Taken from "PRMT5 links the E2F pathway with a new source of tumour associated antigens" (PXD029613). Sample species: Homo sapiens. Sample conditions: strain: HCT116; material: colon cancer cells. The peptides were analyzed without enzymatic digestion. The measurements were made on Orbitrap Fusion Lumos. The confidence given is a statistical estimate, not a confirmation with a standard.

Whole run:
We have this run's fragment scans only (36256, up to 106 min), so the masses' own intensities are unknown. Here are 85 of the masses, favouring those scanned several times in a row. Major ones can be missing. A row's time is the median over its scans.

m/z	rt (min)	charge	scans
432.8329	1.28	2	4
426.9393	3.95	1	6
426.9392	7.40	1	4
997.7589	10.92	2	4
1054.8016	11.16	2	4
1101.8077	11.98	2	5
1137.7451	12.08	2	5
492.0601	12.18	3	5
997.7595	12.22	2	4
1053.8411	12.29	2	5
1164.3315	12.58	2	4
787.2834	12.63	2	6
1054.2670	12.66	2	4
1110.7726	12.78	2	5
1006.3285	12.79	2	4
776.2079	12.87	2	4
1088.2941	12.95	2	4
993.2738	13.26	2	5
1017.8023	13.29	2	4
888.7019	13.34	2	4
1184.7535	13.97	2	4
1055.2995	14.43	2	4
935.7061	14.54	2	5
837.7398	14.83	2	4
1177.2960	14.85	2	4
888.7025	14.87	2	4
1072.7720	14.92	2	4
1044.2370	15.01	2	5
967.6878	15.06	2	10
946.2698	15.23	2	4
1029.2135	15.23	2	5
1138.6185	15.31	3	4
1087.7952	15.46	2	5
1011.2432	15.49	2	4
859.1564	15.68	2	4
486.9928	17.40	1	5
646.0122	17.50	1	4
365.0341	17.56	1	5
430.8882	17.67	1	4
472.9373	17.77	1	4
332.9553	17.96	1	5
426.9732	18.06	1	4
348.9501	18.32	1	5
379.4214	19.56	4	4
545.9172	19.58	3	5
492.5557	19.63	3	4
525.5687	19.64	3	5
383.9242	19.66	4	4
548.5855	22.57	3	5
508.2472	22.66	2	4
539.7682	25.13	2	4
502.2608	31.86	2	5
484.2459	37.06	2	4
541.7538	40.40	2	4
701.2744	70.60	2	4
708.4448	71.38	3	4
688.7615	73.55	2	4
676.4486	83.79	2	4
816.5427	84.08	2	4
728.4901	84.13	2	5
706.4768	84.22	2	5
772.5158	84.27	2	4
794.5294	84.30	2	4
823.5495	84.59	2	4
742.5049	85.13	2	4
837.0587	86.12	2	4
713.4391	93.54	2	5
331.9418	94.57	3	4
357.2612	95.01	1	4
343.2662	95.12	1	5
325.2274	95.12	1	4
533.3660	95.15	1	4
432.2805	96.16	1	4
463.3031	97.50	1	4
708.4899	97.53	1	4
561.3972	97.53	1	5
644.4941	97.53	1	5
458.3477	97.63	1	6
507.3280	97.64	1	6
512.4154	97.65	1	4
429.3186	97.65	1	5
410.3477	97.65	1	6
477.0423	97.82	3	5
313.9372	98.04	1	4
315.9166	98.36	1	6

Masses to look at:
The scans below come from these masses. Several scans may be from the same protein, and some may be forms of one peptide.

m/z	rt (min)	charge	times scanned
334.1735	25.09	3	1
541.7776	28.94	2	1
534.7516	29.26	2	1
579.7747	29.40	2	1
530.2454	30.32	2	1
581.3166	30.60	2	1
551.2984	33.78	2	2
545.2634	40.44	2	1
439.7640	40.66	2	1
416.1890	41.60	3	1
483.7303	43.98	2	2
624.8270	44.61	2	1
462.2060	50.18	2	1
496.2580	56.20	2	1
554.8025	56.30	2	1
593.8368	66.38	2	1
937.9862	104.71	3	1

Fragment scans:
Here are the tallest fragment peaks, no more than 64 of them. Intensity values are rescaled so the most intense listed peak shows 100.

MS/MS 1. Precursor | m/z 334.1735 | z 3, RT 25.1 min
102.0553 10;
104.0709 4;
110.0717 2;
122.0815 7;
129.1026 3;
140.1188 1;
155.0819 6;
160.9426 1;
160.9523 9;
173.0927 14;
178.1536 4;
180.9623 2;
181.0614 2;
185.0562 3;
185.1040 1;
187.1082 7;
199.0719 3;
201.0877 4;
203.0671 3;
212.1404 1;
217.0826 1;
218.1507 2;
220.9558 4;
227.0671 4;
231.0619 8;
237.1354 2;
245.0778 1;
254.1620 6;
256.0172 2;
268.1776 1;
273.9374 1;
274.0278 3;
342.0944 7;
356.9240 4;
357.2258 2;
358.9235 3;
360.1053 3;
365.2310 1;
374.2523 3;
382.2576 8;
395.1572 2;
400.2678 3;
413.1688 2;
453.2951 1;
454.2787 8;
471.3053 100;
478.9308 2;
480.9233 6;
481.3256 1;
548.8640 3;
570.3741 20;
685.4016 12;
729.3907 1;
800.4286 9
Shortlist: {"AEDDVPRKA": "99%"}
Ion assignments: [(218.15, "y2"), (374.25, "y3"), (471.31, "y4"), (570.37, "y5"), (685.40, "y6"), (800.43, "y7"), (201.09, "b2"), (357.23, "y3-17"), (453.30, "y4-18"), (454.28, "y4-17"), (173.09, "a2"), (203.07, "DD-28 internal"), (217.08, "ED-28 internal"), (227.07, "ED-18 internal"), (231.06, "DD internal"), (245.08, "ED internal"), (254.16, "PR internal"), (342.09, "EDD-18 internal"), (360.11, "EDD internal"), (382.26, "PRK internal"), (481.33, "VPRK internal"), (102.06, "Imm-E")]

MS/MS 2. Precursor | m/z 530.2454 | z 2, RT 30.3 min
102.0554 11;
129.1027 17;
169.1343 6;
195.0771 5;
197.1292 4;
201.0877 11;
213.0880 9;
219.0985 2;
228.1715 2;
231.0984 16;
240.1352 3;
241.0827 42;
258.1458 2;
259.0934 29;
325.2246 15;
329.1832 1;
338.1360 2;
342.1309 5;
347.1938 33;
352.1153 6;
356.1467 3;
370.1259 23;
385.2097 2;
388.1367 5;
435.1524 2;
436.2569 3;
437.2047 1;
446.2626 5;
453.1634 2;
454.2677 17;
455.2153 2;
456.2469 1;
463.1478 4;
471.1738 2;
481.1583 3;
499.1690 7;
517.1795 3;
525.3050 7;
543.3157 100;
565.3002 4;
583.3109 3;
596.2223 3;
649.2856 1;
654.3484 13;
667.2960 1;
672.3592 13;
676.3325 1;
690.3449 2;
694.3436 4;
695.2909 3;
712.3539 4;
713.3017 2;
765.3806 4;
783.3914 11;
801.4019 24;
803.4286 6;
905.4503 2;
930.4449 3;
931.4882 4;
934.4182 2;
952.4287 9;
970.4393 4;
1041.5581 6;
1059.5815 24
Shortlist: {"EEEEPVKEA": "99%"}
Ion assignments: [(219.10, "y2"), (347.19, "y3"), (446.26, "y4"), (543.32, "y5"), (672.36, "y6"), (801.40, "y7"), (930.44, "y8"), (259.09, "b2"), (388.14, "b3"), (517.18, "b4"), (713.30, "b6"), (970.44, "b8"), (201.09, "y2-18"), (329.18, "y3-18"), (525.31, "y5-18"), (654.35, "y6-18"), (783.39, "y7-18"), (241.08, "b2-18"), (370.13, "b3-18"), (499.17, "b4-18"), (596.22, "b5-18"), (695.29, "b6-18"), (952.43, "b8-18"), (102.06, "a1"), (231.10, "a2"), (169.13, "PV-28 internal"), (197.13, "PV internal"), (228.17, "VK internal"), (240.14, "KE-18 internal"), (258.15, "KE internal"), (325.22, "PVK internal"), (338.14, "EEP-18 internal"), (356.15, "EEP internal"), (454.27, "EPVK internal"), (455.22, "EEPV internal")]

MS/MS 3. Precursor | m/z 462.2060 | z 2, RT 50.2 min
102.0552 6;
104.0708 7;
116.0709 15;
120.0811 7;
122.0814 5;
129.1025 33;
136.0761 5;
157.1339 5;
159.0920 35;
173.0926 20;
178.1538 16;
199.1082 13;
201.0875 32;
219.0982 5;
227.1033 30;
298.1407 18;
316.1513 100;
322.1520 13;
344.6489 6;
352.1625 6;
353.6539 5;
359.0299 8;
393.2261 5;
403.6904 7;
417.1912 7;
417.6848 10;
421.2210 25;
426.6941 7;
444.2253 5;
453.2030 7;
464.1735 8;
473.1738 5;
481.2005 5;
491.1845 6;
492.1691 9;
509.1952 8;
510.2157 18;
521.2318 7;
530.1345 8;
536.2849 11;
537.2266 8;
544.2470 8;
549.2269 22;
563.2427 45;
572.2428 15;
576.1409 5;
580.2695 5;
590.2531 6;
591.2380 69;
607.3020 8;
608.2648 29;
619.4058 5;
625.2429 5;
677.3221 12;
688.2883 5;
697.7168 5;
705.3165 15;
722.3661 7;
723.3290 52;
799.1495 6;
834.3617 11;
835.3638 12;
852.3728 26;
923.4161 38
Shortlist: no confident match

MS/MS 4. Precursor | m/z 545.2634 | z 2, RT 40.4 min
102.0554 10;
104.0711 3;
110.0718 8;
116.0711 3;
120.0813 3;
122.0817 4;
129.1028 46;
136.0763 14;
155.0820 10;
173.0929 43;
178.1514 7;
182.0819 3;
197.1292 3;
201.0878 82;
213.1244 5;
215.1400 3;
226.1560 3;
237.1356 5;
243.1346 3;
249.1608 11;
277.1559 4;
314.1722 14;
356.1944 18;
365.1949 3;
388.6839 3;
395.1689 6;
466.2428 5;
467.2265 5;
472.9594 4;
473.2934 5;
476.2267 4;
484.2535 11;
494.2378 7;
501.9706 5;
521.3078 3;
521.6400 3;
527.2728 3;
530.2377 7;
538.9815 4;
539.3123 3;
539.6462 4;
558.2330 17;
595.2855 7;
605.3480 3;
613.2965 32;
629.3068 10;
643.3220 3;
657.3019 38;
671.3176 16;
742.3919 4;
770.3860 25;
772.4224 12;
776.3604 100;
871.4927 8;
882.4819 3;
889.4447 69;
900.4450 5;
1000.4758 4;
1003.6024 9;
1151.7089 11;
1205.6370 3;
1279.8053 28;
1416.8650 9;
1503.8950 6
Shortlist: {"AEIYEQHVT": "99%"}
Ion assignments: [(356.19, "y3"), (484.25, "y4"), (613.30, "y5"), (776.36, "y6"), (388.68, "y6^2"), (889.44, "y7"), (201.09, "b2"), (314.17, "b3"), (102.06, "y1-18"), (466.24, "y4-18"), (467.23, "y4-17"), (595.29, "y5-18"), (1000.48, "y8-18"), (173.09, "a2"), (215.14, "EI-28 internal"), (237.14, "HV internal"), (243.13, "EI internal"), (249.16, "IY-28 internal"), (277.16, "IY internal"), (365.19, "QHV internal"), (395.17, "EQH internal"), (494.24, "EQHV internal"), (558.23, "YEQH internal"), (110.07, "Imm-H"), (136.08, "Imm-Y")]

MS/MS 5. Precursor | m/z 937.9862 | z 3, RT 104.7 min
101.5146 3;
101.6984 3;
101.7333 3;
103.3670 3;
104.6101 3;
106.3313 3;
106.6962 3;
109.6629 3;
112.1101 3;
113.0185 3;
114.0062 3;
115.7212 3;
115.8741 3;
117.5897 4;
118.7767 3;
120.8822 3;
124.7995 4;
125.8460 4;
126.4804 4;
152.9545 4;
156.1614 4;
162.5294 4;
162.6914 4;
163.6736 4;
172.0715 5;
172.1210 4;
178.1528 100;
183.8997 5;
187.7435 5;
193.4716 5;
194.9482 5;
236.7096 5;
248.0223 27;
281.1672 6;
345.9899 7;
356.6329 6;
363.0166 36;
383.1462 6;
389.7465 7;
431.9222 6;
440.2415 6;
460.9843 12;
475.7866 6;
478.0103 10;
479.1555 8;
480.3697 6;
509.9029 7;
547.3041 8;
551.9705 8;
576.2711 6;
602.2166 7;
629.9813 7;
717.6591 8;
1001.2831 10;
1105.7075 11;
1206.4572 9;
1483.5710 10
Shortlist: no peptide assigned

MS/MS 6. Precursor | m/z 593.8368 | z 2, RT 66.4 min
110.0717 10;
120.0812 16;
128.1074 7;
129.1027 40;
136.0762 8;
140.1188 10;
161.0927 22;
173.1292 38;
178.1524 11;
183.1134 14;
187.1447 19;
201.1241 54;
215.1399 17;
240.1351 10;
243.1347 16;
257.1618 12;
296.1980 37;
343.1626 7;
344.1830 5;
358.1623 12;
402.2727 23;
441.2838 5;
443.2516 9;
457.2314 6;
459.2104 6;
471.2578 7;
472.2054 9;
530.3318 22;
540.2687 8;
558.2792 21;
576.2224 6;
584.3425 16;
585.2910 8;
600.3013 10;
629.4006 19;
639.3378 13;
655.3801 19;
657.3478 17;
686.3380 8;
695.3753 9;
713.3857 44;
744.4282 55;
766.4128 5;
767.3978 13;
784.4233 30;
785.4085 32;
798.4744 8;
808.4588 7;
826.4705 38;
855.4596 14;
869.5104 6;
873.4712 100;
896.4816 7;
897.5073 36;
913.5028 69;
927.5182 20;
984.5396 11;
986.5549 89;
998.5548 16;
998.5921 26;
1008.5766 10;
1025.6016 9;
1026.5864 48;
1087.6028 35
Shortlist: {"VTIEDVQKLAA": "99%"}
Ion assignments: [(161.09, "y2"), (402.27, "y4"), (530.33, "y5"), (629.40, "y6"), (744.43, "y7"), (873.47, "y8"), (986.55, "y9"), (1087.60, "y10"), (201.12, "b2"), (443.25, "b4"), (558.28, "b5"), (657.35, "b6"), (785.41, "b7"), (913.50, "b8"), (1026.59, "b9"), (855.46, "y8-18"), (183.11, "b2-18"), (296.20, "b3-18"), (540.27, "b5-18"), (639.34, "b6-18"), (767.40, "b7-18"), (896.48, "b8-17"), (1008.58, "b9-18"), (173.13, "a2"), (998.59, "a9"), (187.14, "TI-28 internal"), (215.14, "TI internal"), (243.13, "IE internal"), (257.16, "QK internal"), (343.16, "DVQ internal"), (344.18, "TIE internal"), (358.16, "IED internal"), (441.28, "QKLA internal"), (457.23, "IEDV internal"), (459.21, "TIED internal"), (471.26, "DVQK internal"), (472.21, "EDVQ internal")]

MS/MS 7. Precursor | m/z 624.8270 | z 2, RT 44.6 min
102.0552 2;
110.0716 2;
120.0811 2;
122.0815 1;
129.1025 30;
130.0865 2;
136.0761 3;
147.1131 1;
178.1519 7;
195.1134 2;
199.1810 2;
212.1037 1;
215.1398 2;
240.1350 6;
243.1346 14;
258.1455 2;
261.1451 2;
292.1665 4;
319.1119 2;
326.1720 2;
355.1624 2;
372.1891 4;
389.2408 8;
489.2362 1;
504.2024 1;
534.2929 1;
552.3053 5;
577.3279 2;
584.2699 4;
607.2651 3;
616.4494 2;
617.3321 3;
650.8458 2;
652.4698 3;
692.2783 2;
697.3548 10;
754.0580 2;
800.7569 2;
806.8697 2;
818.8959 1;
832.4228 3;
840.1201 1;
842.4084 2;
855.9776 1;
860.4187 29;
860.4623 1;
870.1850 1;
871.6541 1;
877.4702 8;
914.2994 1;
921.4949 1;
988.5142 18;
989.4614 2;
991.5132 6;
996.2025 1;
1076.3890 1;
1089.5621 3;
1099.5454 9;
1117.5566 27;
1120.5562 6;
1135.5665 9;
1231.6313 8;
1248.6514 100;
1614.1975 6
Shortlist: {"KENPDIYKEL": "99%"}
Ion assignments: [(261.15, "y2"), (389.24, "y3"), (552.31, "y4"), (877.47, "y7"), (991.51, "y8"), (1120.56, "y9"), (258.15, "b2"), (372.19, "b3"), (584.27, "b5"), (697.35, "b6"), (860.42, "b7"), (988.51, "b8"), (1117.56, "b9"), (243.13, "y2-18"), (534.29, "y4-18"), (240.14, "b2-18"), (355.16, "b3-17"), (842.41, "b7-18"), (1099.55, "b9-18"), (832.42, "a7"), (1089.56, "a9"), (1248.65, "parent"), (212.10, "NP internal"), (292.17, "YK internal"), (326.17, "PDI internal"), (489.24, "PDIY internal"), (617.33, "PDIYK internal"), (102.06, "Imm-E"), (136.08, "Imm-Y")]

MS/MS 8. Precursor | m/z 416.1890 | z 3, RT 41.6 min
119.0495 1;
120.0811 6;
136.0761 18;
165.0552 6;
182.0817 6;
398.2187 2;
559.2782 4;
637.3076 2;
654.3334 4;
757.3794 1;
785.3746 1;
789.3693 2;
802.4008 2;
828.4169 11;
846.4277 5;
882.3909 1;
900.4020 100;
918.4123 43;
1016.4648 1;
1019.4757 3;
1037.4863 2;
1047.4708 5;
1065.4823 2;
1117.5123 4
Shortlist: {"ETERRMDFY": "99%"}
Ion assignments: [(182.08, "y1"), (1016.46, "y7"), (1117.51, "y8"), (918.41, "b7"), (1065.48, "b8"), (654.33, "b5-18"), (785.37, "b6-18"), (900.40, "b7-18"), (1047.47, "b8-18"), (1037.49, "a8"), (559.28, "RRMD internal"), (120.08, "Imm-F"), (136.08, "Imm-Y")]

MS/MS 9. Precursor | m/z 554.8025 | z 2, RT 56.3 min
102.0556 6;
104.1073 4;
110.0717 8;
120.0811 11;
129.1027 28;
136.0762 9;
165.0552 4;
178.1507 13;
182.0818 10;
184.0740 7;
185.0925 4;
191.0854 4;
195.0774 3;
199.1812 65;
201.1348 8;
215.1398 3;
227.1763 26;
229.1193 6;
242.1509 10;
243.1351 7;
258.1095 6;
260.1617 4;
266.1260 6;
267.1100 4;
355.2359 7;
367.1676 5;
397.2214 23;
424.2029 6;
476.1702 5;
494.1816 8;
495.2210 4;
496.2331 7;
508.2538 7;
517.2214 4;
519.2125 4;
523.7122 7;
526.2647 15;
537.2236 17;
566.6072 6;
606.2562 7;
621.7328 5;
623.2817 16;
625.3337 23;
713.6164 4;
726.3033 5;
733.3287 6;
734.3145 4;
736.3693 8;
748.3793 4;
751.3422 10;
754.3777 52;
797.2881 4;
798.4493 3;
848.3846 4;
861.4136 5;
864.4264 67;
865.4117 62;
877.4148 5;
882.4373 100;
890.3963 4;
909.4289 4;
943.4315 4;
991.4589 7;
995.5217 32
Shortlist: {"LLQEVEHQL": "99%"}
Ion assignments: [(260.16, "y2"), (397.22, "y3"), (526.26, "y4"), (625.33, "y5"), (754.38, "y6"), (882.44, "y7"), (995.52, "y8"), (227.18, "b2"), (355.24, "b3"), (242.15, "y2-18"), (243.14, "y2-17"), (508.25, "y4-18"), (736.37, "y6-18"), (864.43, "y7-18"), (865.41, "y7-17"), (199.18, "a2"), (229.12, "EV internal"), (258.11, "QE internal"), (266.13, "HQ internal"), (267.11, "EH internal"), (495.22, "EVEH internal"), (102.06, "Imm-E"), (110.07, "Imm-H")]

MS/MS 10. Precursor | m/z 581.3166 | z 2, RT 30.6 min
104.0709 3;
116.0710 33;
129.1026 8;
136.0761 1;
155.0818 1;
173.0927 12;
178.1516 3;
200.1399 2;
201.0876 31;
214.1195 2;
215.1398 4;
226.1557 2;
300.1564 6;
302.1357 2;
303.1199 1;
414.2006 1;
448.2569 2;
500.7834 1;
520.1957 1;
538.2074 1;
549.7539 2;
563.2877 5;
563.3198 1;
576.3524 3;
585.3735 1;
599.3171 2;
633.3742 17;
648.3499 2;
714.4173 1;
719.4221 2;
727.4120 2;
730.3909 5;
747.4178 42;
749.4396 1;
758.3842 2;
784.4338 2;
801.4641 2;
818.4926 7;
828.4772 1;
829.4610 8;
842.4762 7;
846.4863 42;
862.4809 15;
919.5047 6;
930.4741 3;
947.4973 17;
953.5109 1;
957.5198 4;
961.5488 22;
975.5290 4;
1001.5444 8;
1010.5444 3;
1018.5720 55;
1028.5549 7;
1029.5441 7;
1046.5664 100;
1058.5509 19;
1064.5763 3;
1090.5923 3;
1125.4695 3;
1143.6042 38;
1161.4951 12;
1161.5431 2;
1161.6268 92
Shortlist: {"AEVNGKKGYVP": "99%"}
Ion assignments: [(116.07, "y1"), (215.14, "y2"), (563.32, "y5"), (862.48, "y8"), (961.55, "y9"), (1090.59, "y10"), (201.09, "b2"), (300.16, "b3"), (414.20, "b4"), (599.32, "b6"), (727.41, "b7"), (784.43, "b8"), (947.50, "b9"), (1046.57, "b10"), (930.47, "b9-17"), (1028.55, "b10-18"), (1029.54, "b10-17"), (173.09, "a2"), (919.50, "a9"), (1018.57, "a10"), (1161.63, "parent"), (448.26, "KGYV internal"), (136.08, "Imm-Y")]

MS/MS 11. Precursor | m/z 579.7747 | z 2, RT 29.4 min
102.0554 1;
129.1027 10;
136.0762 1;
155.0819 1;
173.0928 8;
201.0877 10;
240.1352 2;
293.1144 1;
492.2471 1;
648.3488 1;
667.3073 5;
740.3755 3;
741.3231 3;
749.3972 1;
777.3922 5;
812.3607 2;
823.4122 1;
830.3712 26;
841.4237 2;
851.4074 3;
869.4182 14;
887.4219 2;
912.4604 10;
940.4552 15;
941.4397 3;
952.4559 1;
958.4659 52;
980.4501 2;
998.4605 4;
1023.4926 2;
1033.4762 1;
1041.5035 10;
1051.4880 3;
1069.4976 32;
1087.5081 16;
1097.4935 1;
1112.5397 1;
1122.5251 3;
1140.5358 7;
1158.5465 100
Shortlist: {"AEKYREYEA": "99%"}
Ion assignments: [(667.31, "y5"), (830.37, "y6"), (958.47, "y7"), (1087.51, "y8"), (201.09, "b2"), (492.25, "b4"), (648.35, "b5"), (777.39, "b6"), (940.46, "b7"), (1069.50, "b8"), (812.36, "y6-18"), (941.44, "y7-17"), (1051.49, "b8-18"), (173.09, "a2"), (749.40, "a6"), (912.46, "a7"), (1041.50, "a8"), (1158.55, "parent"), (293.11, "EY internal"), (102.06, "Imm-E"), (136.08, "Imm-Y")]

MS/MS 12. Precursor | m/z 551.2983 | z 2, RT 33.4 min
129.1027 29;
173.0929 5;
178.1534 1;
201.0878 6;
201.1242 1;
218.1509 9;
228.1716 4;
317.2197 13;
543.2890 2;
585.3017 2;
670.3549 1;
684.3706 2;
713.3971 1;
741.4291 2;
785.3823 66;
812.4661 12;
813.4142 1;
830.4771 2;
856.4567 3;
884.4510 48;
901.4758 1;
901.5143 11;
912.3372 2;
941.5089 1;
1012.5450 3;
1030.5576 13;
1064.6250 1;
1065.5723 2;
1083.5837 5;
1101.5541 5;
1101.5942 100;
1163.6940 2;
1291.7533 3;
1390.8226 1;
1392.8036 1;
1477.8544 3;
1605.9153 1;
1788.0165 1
Shortlist: {"AEAERLDVKA": "99%"}
Ion assignments: [(218.15, "y2"), (317.22, "y3"), (830.48, "y7"), (901.51, "y8"), (1030.56, "y9"), (201.09, "b2"), (670.35, "b6"), (785.38, "b7"), (884.45, "b8"), (1012.55, "b9"), (201.12, "y2-17"), (812.47, "y7-18"), (173.09, "a2"), (856.46, "a8"), (1101.59, "parent"), (228.17, "VK internal")]

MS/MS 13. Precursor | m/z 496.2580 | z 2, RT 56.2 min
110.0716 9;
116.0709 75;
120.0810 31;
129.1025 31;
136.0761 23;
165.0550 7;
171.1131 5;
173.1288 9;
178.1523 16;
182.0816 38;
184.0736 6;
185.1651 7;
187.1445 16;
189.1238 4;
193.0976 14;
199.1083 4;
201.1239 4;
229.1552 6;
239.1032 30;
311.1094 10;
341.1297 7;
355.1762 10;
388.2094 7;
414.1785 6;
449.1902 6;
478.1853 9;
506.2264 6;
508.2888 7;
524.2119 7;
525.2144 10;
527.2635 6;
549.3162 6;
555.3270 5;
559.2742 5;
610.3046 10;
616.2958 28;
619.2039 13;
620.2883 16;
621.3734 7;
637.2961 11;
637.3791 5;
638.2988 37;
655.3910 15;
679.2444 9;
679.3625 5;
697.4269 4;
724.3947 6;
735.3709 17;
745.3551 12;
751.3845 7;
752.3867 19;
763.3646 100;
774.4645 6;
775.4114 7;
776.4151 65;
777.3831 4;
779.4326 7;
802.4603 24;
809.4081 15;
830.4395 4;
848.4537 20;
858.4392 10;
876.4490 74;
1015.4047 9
Shortlist: {"KESDVGFIP": "99%"}
Ion assignments: [(116.07, "y1"), (229.16, "y2"), (559.27, "b5"), (616.30, "b6"), (763.36, "b7"), (876.45, "b8"), (745.36, "b7-18"), (858.44, "b8-18"), (735.37, "a7"), (848.45, "a8"), (120.08, "Imm-F")]

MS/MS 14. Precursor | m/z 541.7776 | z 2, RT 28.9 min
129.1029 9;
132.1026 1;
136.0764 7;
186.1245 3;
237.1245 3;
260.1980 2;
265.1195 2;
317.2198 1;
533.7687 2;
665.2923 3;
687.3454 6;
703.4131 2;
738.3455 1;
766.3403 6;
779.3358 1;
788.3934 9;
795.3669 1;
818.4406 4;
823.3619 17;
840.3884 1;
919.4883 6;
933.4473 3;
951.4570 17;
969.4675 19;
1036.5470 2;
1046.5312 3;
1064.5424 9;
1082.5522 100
Shortlist: {"YTDRETGKL": "99%"}
Ion assignments: [(132.10, "y1"), (260.20, "y2"), (317.22, "y3"), (703.41, "y6"), (818.44, "y7"), (919.49, "y8"), (265.12, "b2"), (665.29, "b5"), (766.34, "b6"), (823.36, "b7"), (951.46, "b8"), (933.45, "b8-18"), (237.12, "a2"), (738.35, "a6"), (795.37, "a7"), (1082.55, "parent"), (136.08, "Imm-Y")]

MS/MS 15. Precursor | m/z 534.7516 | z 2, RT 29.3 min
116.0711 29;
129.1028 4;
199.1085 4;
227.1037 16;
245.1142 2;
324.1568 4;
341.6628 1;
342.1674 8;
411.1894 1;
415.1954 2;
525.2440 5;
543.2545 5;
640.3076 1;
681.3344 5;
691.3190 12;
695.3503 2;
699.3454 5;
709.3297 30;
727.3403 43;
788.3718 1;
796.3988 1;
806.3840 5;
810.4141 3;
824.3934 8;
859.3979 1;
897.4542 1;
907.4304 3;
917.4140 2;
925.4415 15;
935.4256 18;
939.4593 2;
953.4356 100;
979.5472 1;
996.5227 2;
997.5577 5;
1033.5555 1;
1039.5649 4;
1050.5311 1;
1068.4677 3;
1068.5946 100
Shortlist: {"EERQPSPEP": "99%"}
Ion assignments: [(116.07, "y1"), (245.11, "y2"), (342.17, "y3"), (810.41, "y7"), (939.46, "y8"), (415.20, "b3"), (543.25, "b4"), (640.31, "b5"), (727.34, "b6"), (824.39, "b7"), (953.44, "b8"), (227.10, "y2-18"), (324.16, "y3-18"), (411.19, "y4-18"), (525.24, "b4-18"), (709.33, "b6-18"), (806.38, "b7-18"), (935.43, "b8-18"), (699.35, "a6"), (796.40, "a7"), (925.44, "a8")]

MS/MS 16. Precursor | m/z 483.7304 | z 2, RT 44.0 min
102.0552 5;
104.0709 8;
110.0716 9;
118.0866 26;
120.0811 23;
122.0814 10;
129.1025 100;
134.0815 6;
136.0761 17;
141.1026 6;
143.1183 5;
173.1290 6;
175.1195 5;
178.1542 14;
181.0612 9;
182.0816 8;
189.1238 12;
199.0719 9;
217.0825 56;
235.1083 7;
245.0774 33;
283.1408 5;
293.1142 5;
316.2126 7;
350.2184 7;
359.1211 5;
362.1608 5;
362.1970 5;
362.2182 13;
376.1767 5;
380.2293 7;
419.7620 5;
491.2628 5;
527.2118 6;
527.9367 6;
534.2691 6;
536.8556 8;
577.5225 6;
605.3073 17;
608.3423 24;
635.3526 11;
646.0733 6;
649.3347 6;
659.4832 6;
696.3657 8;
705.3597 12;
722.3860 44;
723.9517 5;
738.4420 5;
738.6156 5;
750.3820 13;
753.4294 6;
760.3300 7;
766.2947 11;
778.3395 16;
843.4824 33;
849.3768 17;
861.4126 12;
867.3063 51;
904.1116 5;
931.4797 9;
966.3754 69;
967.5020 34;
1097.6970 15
Shortlist: {"DENGKSFAV": "98%"}
Ion assignments: [(118.09, "y1"), (189.12, "y2"), (608.34, "y6"), (722.39, "y7"), (245.08, "b2"), (359.12, "b3"), (778.34, "b7"), (849.38, "b8"), (705.36, "y7-17"), (527.21, "b5-17"), (760.33, "b7-18"), (217.08, "a2"), (102.06, "Imm-E"), (120.08, "Imm-F")]

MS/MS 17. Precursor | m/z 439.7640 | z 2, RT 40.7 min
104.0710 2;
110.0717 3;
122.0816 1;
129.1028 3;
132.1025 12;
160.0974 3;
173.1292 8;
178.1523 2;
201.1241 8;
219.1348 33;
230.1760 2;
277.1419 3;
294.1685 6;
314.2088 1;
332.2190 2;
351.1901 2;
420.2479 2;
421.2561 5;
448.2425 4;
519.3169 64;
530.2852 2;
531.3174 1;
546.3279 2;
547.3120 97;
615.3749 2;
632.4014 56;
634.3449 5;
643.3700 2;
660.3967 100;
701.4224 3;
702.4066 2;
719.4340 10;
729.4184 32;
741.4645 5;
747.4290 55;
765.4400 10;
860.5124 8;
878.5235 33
Shortlist: {"HRGPVLSL": "99%"}
Ion assignments: [(132.10, "y1"), (219.13, "y2"), (332.22, "y3"), (741.46, "y7"), (294.17, "b2"), (351.19, "b3"), (448.24, "b4"), (547.31, "b5"), (660.40, "b6"), (747.43, "b7"), (201.12, "y2-18"), (314.21, "y3-18"), (277.14, "b2-17"), (530.29, "b5-17"), (643.37, "b6-17"), (729.42, "b7-18"), (420.25, "a4"), (519.32, "a5"), (632.40, "a6"), (719.43, "a7"), (878.52, "parent"), (110.07, "Imm-H")]

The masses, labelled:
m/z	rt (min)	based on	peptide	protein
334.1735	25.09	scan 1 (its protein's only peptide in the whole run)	AEDDVPRKA	TCEAL4 (rests on one peptide)
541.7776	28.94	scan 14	YTDRETGKL	FUS
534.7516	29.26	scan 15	EERQPSPEP	G3BP2
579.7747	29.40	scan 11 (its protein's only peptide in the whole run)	AEKYREYEA	METTL15 (or a close relative) (rests on one peptide)
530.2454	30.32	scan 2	EEEEPVKEA	NCL
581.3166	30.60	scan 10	AEVNGKKGYVP	DNMBP
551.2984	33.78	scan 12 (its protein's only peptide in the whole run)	AEAERLDVKA	EIF5 (rests on one peptide)
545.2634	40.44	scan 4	AEIYEQHVT	TRIM37
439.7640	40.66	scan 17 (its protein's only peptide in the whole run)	HRGPVLSL	TAF5L (rests on one peptide)
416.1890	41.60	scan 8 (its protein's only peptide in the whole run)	ETERRMDFY	MTURN (rests on one peptide)
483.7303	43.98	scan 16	DENGKSFAV	ERCC6L2
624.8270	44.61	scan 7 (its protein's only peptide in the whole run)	KENPDIYKEL	WBP11 (rests on one peptide)
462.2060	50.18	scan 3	unknown	-
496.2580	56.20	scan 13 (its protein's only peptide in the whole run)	KESDVGFIP	HBS1L (rests on one peptide)
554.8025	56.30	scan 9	LLQEVEHQL	TRIM37
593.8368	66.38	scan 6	VTIEDVQKLAA	PSAT1
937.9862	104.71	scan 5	unknown	-

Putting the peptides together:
- Scans 4 and 9: 2 peptides of E3 ubiquitin-protein ligase TRIM37 (TRIM37, O94972). These scans cover residues 133-141 and 221-229 of its 964 residues.